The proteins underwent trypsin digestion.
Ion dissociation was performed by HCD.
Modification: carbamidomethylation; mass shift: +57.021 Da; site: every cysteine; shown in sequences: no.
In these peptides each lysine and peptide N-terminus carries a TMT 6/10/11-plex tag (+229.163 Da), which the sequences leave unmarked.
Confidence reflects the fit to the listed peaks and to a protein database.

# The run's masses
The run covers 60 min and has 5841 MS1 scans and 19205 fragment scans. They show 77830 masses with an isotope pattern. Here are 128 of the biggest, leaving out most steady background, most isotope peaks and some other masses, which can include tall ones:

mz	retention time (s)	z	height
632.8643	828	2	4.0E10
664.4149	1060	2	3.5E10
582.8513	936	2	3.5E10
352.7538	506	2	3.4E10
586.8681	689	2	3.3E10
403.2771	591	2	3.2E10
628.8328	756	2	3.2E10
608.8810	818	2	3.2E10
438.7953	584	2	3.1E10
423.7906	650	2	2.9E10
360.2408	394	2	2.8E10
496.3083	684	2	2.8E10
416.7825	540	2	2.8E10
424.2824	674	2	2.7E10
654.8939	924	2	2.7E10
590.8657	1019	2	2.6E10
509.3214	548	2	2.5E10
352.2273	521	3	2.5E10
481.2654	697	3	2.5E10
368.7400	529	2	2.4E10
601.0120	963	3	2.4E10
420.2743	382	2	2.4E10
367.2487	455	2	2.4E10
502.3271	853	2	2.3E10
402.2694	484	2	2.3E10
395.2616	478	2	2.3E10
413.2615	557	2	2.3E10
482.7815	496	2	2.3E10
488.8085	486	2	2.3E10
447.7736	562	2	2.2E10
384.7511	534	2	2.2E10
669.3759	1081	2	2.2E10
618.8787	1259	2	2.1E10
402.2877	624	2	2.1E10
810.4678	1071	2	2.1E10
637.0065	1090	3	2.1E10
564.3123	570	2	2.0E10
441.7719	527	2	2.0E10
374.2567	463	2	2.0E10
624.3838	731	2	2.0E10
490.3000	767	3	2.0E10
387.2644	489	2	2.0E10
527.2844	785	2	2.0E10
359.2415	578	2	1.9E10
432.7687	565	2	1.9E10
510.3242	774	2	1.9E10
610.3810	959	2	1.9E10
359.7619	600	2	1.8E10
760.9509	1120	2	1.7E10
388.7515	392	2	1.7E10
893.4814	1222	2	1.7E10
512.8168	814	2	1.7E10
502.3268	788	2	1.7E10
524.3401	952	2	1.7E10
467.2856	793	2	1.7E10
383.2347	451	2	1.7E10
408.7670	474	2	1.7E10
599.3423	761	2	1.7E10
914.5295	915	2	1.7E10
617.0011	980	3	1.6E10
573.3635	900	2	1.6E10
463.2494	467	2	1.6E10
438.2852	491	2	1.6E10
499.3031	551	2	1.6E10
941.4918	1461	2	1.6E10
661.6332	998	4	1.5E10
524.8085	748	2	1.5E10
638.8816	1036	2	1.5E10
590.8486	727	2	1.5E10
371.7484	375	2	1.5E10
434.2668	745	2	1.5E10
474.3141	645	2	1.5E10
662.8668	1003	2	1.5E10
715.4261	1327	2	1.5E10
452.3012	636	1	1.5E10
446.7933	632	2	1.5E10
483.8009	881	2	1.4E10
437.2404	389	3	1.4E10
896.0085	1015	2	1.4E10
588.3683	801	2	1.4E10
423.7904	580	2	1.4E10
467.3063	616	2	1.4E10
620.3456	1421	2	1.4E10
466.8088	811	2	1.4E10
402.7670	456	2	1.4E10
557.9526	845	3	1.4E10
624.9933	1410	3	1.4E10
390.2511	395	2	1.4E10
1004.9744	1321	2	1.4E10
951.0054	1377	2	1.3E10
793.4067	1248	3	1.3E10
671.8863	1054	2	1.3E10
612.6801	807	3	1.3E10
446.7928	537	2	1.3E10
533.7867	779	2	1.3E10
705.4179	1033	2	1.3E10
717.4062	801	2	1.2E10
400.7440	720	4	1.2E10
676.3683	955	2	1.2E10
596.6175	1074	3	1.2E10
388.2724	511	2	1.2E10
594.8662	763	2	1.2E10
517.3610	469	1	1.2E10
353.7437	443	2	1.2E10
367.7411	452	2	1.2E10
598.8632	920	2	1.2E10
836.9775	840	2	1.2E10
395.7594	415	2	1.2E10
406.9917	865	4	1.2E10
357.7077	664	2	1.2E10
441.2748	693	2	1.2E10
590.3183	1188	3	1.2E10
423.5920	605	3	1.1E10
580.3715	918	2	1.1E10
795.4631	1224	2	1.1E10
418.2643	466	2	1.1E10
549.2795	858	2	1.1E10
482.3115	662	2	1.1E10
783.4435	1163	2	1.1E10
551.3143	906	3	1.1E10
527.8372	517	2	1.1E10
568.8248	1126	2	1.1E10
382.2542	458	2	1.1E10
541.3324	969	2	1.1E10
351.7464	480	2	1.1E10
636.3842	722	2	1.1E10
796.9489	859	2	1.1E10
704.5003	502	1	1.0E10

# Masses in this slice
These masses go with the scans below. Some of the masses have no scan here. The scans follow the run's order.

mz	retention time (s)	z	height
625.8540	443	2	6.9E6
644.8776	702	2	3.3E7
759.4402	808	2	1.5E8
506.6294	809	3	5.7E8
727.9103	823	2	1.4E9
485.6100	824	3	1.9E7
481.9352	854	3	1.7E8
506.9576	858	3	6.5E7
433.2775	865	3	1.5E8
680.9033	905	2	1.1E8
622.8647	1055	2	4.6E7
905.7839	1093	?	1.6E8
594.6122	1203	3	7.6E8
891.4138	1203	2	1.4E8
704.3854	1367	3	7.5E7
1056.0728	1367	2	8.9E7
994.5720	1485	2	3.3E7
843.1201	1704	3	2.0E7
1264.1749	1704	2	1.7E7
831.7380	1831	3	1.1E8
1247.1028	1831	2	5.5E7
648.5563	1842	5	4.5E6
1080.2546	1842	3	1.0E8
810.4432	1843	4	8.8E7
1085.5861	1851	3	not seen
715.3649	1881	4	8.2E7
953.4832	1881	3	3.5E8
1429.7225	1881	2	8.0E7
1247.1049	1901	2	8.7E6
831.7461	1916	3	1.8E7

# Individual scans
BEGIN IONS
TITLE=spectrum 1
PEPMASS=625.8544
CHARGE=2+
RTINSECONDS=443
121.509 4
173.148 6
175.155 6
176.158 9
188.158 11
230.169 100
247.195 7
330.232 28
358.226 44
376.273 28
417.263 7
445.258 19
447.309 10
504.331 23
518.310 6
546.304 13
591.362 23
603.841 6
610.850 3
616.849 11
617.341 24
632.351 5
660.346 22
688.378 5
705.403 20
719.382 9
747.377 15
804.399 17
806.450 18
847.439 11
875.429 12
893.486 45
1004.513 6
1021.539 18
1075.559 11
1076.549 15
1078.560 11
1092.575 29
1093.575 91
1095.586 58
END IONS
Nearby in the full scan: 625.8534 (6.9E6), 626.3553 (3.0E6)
Peak annotations: 376.273 = y1+, 447.309 = y2+, 504.331 = y3+, 591.362 = y4+, 705.403 = y5+, 806.450 = y6+, 893.486 = y7+, 358.226 = b1+, 445.258 = b2+, 546.304 = b3+, 660.346 = b4+, 747.377 = b5+, 804.399 = b6+, 875.429 = b7+, 688.378 = y5-NH3+, 330.232 = a1+, 417.263 = a2+, 518.310 = a3+, 632.351 = a4+, 719.382 = a5+, 847.439 = a7+, 616.849 = prec-H2O++, 617.341 = prec-NH3++, 230.169 = cleaved tag
Best candidate: QSTNSGAK
Confidence in the match: confident, 99%

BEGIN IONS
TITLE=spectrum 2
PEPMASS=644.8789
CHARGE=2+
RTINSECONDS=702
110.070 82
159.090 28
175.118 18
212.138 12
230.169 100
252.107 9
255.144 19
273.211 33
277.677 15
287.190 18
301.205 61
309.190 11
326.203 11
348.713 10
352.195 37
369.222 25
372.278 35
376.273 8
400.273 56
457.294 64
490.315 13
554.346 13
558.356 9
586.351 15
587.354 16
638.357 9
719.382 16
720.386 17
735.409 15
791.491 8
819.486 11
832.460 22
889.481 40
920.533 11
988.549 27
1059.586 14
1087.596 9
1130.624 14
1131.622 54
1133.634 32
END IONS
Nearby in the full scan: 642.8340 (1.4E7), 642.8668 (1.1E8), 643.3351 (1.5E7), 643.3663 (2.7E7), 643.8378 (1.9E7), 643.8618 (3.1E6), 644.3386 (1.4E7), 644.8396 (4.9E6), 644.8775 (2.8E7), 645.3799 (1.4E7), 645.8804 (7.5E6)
Peak annotations: 175.118 = y1+, 369.222 = y3+, 638.357 = y6+, 735.409 = y7+, 832.460 = y8+, 889.481 = y9+, 988.549 = y10+, 301.205 = b1+, 400.273 = b2+, 457.294 = b3+, 554.346 = b4+, 819.486 = b7+, 920.533 = b8+, 255.144 = y2-NH3+, 352.195 = y3-NH3+, 273.211 = a1+, 372.278 = a2+, 791.491 = a7+, 230.169 = cleaved tag
Best candidate: AVGPPPATPPR
Confidence in the match: confident, 99%

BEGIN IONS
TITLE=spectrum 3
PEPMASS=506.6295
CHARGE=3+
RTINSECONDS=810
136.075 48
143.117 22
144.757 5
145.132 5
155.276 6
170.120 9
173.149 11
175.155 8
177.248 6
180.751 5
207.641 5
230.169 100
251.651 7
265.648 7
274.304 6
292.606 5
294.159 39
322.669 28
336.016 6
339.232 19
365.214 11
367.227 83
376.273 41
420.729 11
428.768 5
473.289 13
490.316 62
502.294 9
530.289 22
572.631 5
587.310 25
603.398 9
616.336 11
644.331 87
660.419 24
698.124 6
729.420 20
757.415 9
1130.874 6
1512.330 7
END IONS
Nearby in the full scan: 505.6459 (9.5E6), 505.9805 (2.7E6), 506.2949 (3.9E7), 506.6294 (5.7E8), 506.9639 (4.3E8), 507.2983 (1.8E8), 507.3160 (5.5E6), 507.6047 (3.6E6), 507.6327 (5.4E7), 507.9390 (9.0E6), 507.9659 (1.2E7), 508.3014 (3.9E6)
Peak annotations: 376.273 = y1+, 490.316 = y2+, 603.398 = y3+, 660.419 = y4+, 367.227 = b1+, 530.289 = b2+, 265.648 = b2++, 587.310 = b3+, 294.159 = b3++, 644.331 = b4+, 322.669 = b4++, 757.415 = b5+, 473.289 = y2-NH3+, 420.729 = b6-H2O++, 339.232 = a1+, 502.294 = a2+, 616.336 = a4+, 729.420 = a5+, 136.075 = imm(Y), 230.169 = cleaved tag
Best candidate: HYGGLTGLNK
Confidence in the match: confident, 99%

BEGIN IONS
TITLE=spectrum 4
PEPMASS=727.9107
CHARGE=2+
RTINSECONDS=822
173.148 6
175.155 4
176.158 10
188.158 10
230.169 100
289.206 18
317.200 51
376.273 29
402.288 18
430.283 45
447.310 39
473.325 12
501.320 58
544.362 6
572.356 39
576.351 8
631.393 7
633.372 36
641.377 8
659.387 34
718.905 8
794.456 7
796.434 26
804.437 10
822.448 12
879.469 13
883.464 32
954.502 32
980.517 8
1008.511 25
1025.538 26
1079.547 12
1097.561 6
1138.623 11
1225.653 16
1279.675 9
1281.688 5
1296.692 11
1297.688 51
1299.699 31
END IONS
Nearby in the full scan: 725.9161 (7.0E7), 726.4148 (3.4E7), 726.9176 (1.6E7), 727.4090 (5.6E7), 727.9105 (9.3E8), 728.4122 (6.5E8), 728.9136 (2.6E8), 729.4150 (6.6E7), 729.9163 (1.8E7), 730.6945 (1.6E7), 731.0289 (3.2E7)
Peak annotations: 376.273 = y1+, 447.310 = y2+, 576.351 = y3+, 633.372 = y4+, 796.434 = y5+, 883.464 = y6+, 954.502 = y7+, 1025.538 = y8+, 1138.623 = y9+, 317.200 = b1+, 430.283 = b2+, 501.320 = b3+, 572.356 = b4+, 659.387 = b5+, 822.448 = b6+, 879.469 = b7+, 1008.511 = b8+, 1079.547 = b9+, 641.377 = b5-H2O+, 804.437 = b6-H2O+, 289.206 = a1+, 402.288 = a2+, 473.325 = a3+, 544.362 = a4+, 631.393 = a5+, 794.456 = a6+, 980.517 = a8+, 718.905 = prec-H2O++, 230.169 = cleaved tag
Best candidate: SLAASYGEAK
Confidence in the match: confident, 99%

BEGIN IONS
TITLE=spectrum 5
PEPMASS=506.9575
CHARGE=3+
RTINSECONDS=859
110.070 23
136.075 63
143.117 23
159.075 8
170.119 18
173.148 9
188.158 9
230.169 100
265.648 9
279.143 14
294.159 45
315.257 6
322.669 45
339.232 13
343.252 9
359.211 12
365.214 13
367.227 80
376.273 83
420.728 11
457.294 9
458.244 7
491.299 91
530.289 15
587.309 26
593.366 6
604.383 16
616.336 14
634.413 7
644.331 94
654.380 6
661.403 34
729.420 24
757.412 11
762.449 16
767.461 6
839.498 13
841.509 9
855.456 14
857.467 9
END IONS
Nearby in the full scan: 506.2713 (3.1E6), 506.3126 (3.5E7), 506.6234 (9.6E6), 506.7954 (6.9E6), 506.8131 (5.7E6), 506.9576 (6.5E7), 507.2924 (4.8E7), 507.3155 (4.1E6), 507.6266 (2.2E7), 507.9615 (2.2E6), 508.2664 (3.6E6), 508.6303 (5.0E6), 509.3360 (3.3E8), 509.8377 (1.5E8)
Against scan 3, the neutral mass is about 0.98 Da heavier. The peaks in common include that scan's b2+, b2++, b3+, b3++, b4+, b4++, b5+ and y1+. Moved by the same mass: scan 3's y2+ to 491.299, y3+ to 604.383, y4+ to 661.403.
Peak annotations: 376.273 = y1+, 491.299 = y2+, 604.383 = y3+, 661.403 = y4+, 762.449 = y5+, 367.227 = b1+, 530.289 = b2+, 265.648 = b2++, 587.309 = b3+, 294.159 = b3++, 644.331 = b4+, 322.669 = b4++, 757.412 = b5+, 458.244 = b7++, 420.728 = b6-H2O++, 339.232 = a1+, 616.336 = a4+, 729.420 = a5+, 159.075 = internal TG, 110.070 = imm(H), 136.075 = imm(Y), 230.169 = cleaved tag
Best candidate: HYGGLTGLN[+0.9840]K
Confidence in the match: confident, 99%

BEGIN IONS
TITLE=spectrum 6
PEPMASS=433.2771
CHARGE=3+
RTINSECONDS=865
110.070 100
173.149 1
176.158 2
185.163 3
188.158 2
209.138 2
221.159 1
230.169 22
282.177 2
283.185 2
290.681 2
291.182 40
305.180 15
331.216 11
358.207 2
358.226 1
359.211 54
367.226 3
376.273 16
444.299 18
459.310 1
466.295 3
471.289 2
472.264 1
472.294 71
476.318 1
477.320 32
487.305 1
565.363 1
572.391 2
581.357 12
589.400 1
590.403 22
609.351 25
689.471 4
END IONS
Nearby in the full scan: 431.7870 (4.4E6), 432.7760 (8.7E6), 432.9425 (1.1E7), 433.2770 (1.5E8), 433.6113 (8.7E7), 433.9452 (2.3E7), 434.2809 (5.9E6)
Peak annotations: 376.273 = y1+, 477.320 = y2+, 590.403 = y3+, 689.471 = y4+, 359.211 = b1+, 472.294 = b2+, 609.351 = b3+, 305.180 = b3++, 459.310 = y2-H2O+, 572.391 = y3-H2O+, 331.216 = a1+, 444.299 = a2+, 581.357 = a3+, 110.070 = imm(H), 230.169 = cleaved tag
Best candidate: ELHVLTK
Confidence in the match: confident, 99%

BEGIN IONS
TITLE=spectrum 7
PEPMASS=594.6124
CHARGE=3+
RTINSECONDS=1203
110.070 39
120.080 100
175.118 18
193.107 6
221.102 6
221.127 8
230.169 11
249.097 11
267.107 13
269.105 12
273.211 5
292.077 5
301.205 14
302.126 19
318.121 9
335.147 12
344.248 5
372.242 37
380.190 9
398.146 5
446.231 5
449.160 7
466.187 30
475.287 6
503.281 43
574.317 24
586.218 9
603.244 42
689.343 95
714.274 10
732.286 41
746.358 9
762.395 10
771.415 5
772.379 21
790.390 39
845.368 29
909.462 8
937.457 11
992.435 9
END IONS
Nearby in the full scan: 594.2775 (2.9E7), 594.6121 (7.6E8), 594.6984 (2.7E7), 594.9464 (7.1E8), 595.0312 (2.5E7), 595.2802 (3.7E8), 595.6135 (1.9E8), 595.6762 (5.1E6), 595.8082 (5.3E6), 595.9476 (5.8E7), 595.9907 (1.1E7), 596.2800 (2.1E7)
Peak annotations: 175.118 = y1+, 335.147 = y2+, 466.187 = y3+, 603.244 = y4+, 302.126 = y4++, 732.286 = y5+, 845.368 = y6+, 992.435 = y7+, 301.205 = b1+, 372.242 = b2+, 503.281 = b3+, 574.317 = b4+, 689.343 = b5+, 790.390 = b6+, 937.457 = b7+, 318.121 = y2-NH3+, 449.160 = y3-NH3+, 586.218 = y4-NH3+, 714.274 = y5-H2O+, 772.379 = b6-H2O+, 273.211 = a1+, 344.248 = a2+, 475.287 = a3+, 762.395 = a6+, 909.462 = a7+, 249.097 = internal EH-H2O, 267.107 = internal EH, 269.105 = internal HM, 292.077 = internal MC, 380.190 = internal LEH, 398.146 = internal EHM, 110.070 = imm(H), 120.080 = imm(F), 230.169 = cleaved tag
Best candidate: AAMADTFLEHMCR
Confidence in the match: confident, 99%

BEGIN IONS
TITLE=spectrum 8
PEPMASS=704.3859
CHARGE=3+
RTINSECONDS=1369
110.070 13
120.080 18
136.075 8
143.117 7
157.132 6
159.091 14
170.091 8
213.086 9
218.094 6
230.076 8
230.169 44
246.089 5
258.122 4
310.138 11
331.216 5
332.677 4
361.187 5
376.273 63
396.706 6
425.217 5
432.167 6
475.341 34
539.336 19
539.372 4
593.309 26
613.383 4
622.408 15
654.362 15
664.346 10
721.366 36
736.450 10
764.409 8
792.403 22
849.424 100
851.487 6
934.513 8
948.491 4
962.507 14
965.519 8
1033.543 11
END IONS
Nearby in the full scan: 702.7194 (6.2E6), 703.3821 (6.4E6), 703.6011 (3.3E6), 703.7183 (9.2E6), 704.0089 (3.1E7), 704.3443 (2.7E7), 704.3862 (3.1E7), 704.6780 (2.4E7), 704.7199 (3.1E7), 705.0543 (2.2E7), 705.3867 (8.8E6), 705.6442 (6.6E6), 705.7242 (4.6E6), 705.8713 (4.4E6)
Peak annotations: 376.273 = y1+, 475.341 = y2+, 622.408 = y3+, 736.450 = y4+, 965.519 = y6+, 331.216 = b1+, 593.309 = b3+, 664.346 = b4+, 721.366 = b5+, 792.403 = b6+, 849.424 = b7+, 962.507 = b8+, 1033.543 = b9+, 948.491 = y6-NH3+, 764.409 = a6+, 934.513 = a8+, 230.076 = internal ND, 361.187 = internal NFV, 120.080 = imm(F), 230.169 = cleaved tag
Best candidate: TFDAGAGIALNDNFVK
Confidence in the match: confident, 99%

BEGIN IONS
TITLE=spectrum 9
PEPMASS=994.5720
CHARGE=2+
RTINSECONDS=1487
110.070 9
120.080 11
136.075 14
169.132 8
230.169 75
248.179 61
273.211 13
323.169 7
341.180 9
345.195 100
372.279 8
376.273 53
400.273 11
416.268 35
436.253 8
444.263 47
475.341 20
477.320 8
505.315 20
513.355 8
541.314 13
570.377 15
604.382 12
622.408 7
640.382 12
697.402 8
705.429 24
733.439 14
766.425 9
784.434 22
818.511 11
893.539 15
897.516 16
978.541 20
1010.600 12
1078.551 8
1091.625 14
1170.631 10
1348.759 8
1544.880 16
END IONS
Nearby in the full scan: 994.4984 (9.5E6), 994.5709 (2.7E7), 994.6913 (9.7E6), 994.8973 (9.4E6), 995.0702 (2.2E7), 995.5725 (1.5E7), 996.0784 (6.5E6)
Peak annotations: 376.273 = y1+, 505.315 = y2+, 604.382 = y3+, 705.429 = y4+, 818.511 = y5+, 978.541 = y6+, 1091.625 = y7+, 1348.759 = y10+, 1544.880 = y12+, 345.195 = b1+, 444.263 = b2+, 541.314 = b3+, 640.382 = b4+, 697.402 = b5+, 784.434 = b6+, 897.516 = b7+, 1010.600 = b8+, 1170.631 = b9+, 766.425 = b6-H2O+, 416.268 = a2+, 341.180 = internal PVGS, 230.169 = cleaved tag
Best candidate: DVPVGSIICITVEK
Confidence in the match: confident, 99%

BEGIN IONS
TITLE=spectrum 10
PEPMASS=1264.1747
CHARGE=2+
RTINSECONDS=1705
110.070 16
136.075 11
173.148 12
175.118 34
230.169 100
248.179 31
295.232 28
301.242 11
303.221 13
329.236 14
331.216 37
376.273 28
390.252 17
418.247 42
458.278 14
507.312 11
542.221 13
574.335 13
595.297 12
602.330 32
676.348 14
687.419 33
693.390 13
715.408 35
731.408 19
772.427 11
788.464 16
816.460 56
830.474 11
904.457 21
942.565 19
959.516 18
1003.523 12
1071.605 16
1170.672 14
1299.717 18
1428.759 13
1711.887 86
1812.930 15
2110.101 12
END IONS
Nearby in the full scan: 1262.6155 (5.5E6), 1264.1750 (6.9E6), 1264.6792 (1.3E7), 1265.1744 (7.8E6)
Peak annotations: 175.118 = y1+, 942.565 = y8+, 1071.605 = y9+, 1170.672 = y10+, 1299.717 = y11+, 1428.759 = y12+, 1711.887 = y14+, 2110.101 = y18+, 331.216 = b1+, 418.247 = b2+, 602.330 = b4+, 715.408 = b5+, 816.460 = b6+, 303.221 = a1+, 390.252 = a2+, 574.335 = a4+, 687.419 = a5+, 788.464 = a6+, 542.221 = internal PWEE, 230.169 = cleaved tag
Best candidate: TSPSLTPWEEVEQVSLVQIR
Confidence in the match: confident, 99%

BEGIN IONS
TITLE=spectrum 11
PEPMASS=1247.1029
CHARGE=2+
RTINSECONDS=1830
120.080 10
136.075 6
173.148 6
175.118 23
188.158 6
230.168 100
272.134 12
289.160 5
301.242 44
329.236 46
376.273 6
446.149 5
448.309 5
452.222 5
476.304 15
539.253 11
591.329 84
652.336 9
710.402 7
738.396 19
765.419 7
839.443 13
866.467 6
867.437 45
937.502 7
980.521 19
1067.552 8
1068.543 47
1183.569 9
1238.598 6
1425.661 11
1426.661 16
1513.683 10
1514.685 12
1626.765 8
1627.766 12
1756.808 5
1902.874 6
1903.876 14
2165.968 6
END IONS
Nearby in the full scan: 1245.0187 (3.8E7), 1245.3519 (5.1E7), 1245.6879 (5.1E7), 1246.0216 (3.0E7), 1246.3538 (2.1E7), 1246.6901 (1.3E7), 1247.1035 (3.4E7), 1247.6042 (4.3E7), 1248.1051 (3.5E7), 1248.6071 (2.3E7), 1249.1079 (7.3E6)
Peak annotations: 175.118 = y1+, 289.160 = y2+, 452.222 = y3+, 539.253 = y4+, 652.336 = y5+, 765.419 = y6+, 866.467 = y7+, 937.502 = y8+, 1068.543 = y9+, 1183.569 = y10+, 1426.661 = y12+, 1513.683 = y13+, 1626.765 = y14+, 1902.874 = y16+, 329.236 = b1+, 476.304 = b2+, 591.329 = b3+, 738.396 = b4+, 867.437 = b5+, 980.521 = b6+, 1067.552 = b7+, 1425.661 = b10+, 272.134 = y2-NH3+, 301.242 = a1+, 448.309 = a2+, 710.402 = a4+, 839.443 = a5+, 1238.598 = prec-NH3++, 446.149 = internal SNED, 120.080 = imm(F), 136.075 = imm(Y), 230.168 = cleaved tag, 1514.685 = y13+ 13C, 1627.766 = y14+ 13C
Best candidate: VFDFELSNEDMATLLSYNR
Confidence in the match: confident, 99%

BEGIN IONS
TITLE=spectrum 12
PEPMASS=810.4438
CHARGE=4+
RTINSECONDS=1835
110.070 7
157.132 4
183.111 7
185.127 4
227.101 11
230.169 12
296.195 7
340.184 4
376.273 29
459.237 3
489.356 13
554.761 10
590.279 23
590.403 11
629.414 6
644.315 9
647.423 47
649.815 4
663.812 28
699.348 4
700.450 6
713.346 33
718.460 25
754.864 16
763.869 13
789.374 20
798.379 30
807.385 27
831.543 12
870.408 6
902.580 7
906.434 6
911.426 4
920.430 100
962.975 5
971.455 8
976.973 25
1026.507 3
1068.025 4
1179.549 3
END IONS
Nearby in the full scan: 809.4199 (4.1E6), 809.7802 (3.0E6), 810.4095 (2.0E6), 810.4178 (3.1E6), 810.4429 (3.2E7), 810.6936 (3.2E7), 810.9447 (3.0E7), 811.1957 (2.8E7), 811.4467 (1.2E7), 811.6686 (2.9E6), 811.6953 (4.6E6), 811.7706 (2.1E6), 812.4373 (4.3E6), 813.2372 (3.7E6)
Peak annotations: 376.273 = y1+, 489.356 = y2+, 590.403 = y3+, 647.423 = y4+, 718.460 = y5+, 831.543 = y6+, 902.580 = y7+, 700.450 = y12++, 459.237 = b2+, 644.315 = b4+, 870.408 = b6+, 971.455 = b7+, 554.761 = b8++, 1179.549 = b9+, 590.279 = b9++, 663.812 = b10++, 713.346 = b11++, 763.869 = b12++, 807.385 = b13++, 920.430 = b15++, 976.973 = b16++, 1026.507 = b17++, 629.414 = y4-H2O+, 754.864 = b12-H2O++, 798.379 = b13-H2O++, 911.426 = b15-H2O++, 1068.025 = b18-H2O++, 157.132 = internal AL-CO, 185.127 = internal AL, 227.101 = internal PE, 340.184 = internal PEI, 110.070 = imm(H), 230.169 = cleaved tag
Best candidate: NDANPETHAFVTSPEIVTALAIAGTLK
Confidence in the match: confident, 99%

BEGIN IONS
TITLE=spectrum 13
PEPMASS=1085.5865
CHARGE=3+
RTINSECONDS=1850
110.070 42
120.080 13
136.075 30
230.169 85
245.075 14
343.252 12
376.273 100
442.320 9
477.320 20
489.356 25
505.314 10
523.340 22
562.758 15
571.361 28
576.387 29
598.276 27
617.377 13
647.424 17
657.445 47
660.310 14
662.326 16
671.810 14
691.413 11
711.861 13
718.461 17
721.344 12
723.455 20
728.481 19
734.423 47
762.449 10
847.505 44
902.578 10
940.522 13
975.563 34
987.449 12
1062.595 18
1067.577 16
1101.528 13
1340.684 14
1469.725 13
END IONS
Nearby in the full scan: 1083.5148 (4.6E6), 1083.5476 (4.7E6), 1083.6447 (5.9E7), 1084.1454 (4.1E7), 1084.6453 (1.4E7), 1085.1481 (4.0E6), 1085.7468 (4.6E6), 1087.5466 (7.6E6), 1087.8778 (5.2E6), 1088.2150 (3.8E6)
Peak annotations: none made
Best candidate: no confident match

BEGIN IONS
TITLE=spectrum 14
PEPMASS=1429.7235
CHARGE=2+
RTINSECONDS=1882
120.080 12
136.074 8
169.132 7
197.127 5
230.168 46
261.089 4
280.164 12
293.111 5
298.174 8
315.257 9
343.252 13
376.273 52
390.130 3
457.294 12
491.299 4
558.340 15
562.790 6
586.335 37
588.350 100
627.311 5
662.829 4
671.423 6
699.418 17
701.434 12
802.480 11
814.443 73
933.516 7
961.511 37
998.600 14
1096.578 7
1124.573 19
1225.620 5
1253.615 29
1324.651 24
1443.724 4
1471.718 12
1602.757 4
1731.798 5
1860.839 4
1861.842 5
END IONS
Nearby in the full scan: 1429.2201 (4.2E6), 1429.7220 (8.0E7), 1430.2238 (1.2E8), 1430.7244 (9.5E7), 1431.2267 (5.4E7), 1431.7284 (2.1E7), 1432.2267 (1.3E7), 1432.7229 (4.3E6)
Peak annotations: 376.273 = y1+, 491.299 = y2+, 588.350 = y3+, 701.434 = y4+, 802.480 = y5+, 998.600 = y7+, 343.252 = b1+, 457.294 = b2+, 586.335 = b3+, 699.418 = b4+, 814.443 = b5+, 961.511 = b6+, 1124.573 = b7+, 1253.615 = b8+, 1324.651 = b9+, 1471.718 = b10+, 1602.757 = b11+, 1731.798 = b12+, 1860.839 = b13+, 315.257 = a1+, 558.340 = a3+, 671.423 = a4+, 933.516 = a6+, 1096.578 = a7+, 1225.620 = a8+, 1443.724 = a10+, 169.132 = internal PV-CO, 197.127 = internal PV, 261.089 = internal ME, 280.164 = internal PVT-H2O, 293.111 = internal YE, 298.174 = internal PVT, 390.130 = internal MEE, 120.080 = imm(F), 136.074 = imm(Y), 230.168 = cleaved tag, 1861.842 = b13+ 13C
Best candidate: LNEIDFYEAFMEEPVTIPDK
Confidence in the match: confident, 99%

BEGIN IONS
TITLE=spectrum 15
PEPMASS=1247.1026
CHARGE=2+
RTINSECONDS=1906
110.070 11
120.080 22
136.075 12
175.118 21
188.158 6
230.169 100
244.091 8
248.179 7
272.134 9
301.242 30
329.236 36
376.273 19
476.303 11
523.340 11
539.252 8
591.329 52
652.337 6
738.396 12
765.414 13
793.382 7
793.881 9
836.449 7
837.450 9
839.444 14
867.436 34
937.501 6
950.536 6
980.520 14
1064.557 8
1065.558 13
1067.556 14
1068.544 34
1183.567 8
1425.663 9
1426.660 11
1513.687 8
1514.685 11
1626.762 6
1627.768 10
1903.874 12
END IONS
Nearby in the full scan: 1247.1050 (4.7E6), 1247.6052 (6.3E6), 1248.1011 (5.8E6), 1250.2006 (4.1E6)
The same precursor as scan 11. The peaks in common include that scan's y5+, y6+, y8+, y9+, y10+, y12+, y13+ and y14+.
Peak annotations: 175.118 = y1+, 539.252 = y4+, 652.337 = y5+, 765.414 = y6+, 937.501 = y8+, 1068.544 = y9+, 1183.567 = y10+, 1426.660 = y12+, 1513.687 = y13+, 1626.762 = y14+, 329.236 = b1+, 476.303 = b2+, 591.329 = b3+, 738.396 = b4+, 867.436 = b5+, 980.520 = b6+, 1067.556 = b7+, 1425.663 = b10+, 272.134 = y2-NH3+, 301.242 = a1+, 839.444 = a5+, 244.091 = internal NE, 120.080 = imm(F), 136.075 = imm(Y), 230.169 = cleaved tag, 1514.685 = y13+ 13C, 1627.768 = y14+ 13C
Best candidate: VFDFELSNEDMATLLSYNR
Confidence in the match: confident, 99%

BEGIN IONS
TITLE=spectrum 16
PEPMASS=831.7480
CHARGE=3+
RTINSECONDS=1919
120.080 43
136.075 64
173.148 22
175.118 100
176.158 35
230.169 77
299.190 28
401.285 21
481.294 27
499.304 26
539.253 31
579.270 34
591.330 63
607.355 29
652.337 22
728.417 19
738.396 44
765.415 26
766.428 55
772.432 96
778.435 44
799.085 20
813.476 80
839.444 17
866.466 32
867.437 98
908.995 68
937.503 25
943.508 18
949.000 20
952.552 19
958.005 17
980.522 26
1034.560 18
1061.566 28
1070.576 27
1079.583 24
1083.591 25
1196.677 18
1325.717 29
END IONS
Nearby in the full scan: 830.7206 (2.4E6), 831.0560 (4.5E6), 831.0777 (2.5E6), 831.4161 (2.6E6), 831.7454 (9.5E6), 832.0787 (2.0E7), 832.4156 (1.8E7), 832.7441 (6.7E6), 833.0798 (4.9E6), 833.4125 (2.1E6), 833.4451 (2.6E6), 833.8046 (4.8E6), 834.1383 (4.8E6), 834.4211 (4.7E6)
Same neutral mass as scan 11, in a different charge state. Recurring here: scan 11's b5+, b6+, y1+, y4+, y5+, y6+, y7+ and y8+.
Peak annotations: 175.118 = y1+, 539.253 = y4+, 652.337 = y5+, 765.415 = y6+, 866.466 = y7+, 937.503 = y8+, 591.330 = b3+, 738.396 = b4+, 867.437 = b5+, 980.522 = b6+, 839.444 = a5+, 120.080 = imm(F), 136.075 = imm(Y), 230.169 = cleaved tag
Best candidate: VFDFELSNEDMATLLSYNR
Confidence in the match: fairly confident, 90%

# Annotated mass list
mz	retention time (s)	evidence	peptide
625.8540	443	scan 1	QSTNSGAK
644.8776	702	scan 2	AVGPPPATPPR
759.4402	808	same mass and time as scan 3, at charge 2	HYGGLTGLNK
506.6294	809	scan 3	HYGGLTGLNK
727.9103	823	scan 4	SLAASYGEAK
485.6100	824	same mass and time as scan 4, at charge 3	SLAASYGEAK
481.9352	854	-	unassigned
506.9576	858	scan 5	HYGGLTGLN[+0.9840]K
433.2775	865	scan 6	ELHVLTK
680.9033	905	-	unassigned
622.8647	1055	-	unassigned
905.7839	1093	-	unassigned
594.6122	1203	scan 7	AAMADTFLEHMCR
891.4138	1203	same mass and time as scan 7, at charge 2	AAMADTFLEHMCR
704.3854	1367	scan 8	TFDAGAGIALNDNFVK
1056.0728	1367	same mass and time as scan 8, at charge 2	TFDAGAGIALNDNFVK
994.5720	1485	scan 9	DVPVGSIICITVEK
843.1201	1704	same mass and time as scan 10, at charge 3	TSPSLTPWEEVEQVSLVQIR
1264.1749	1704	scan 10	TSPSLTPWEEVEQVSLVQIR
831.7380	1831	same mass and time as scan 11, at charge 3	VFDFELSNEDMATLLSYNR
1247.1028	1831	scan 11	VFDFELSNEDMATLLSYNR
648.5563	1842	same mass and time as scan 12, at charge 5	NDANPETHAFVTSPEIVTALAIAGTLK
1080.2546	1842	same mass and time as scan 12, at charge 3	NDANPETHAFVTSPEIVTALAIAGTLK
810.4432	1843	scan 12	NDANPETHAFVTSPEIVTALAIAGTLK
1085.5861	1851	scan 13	unassigned
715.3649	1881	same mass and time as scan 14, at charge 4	LNEIDFYEAFMEEPVTIPDK
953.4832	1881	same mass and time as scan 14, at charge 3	LNEIDFYEAFMEEPVTIPDK
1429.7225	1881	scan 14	LNEIDFYEAFMEEPVTIPDK
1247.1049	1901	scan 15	VFDFELSNEDMATLLSYNR
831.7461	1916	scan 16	VFDFELSNEDMATLLSYNR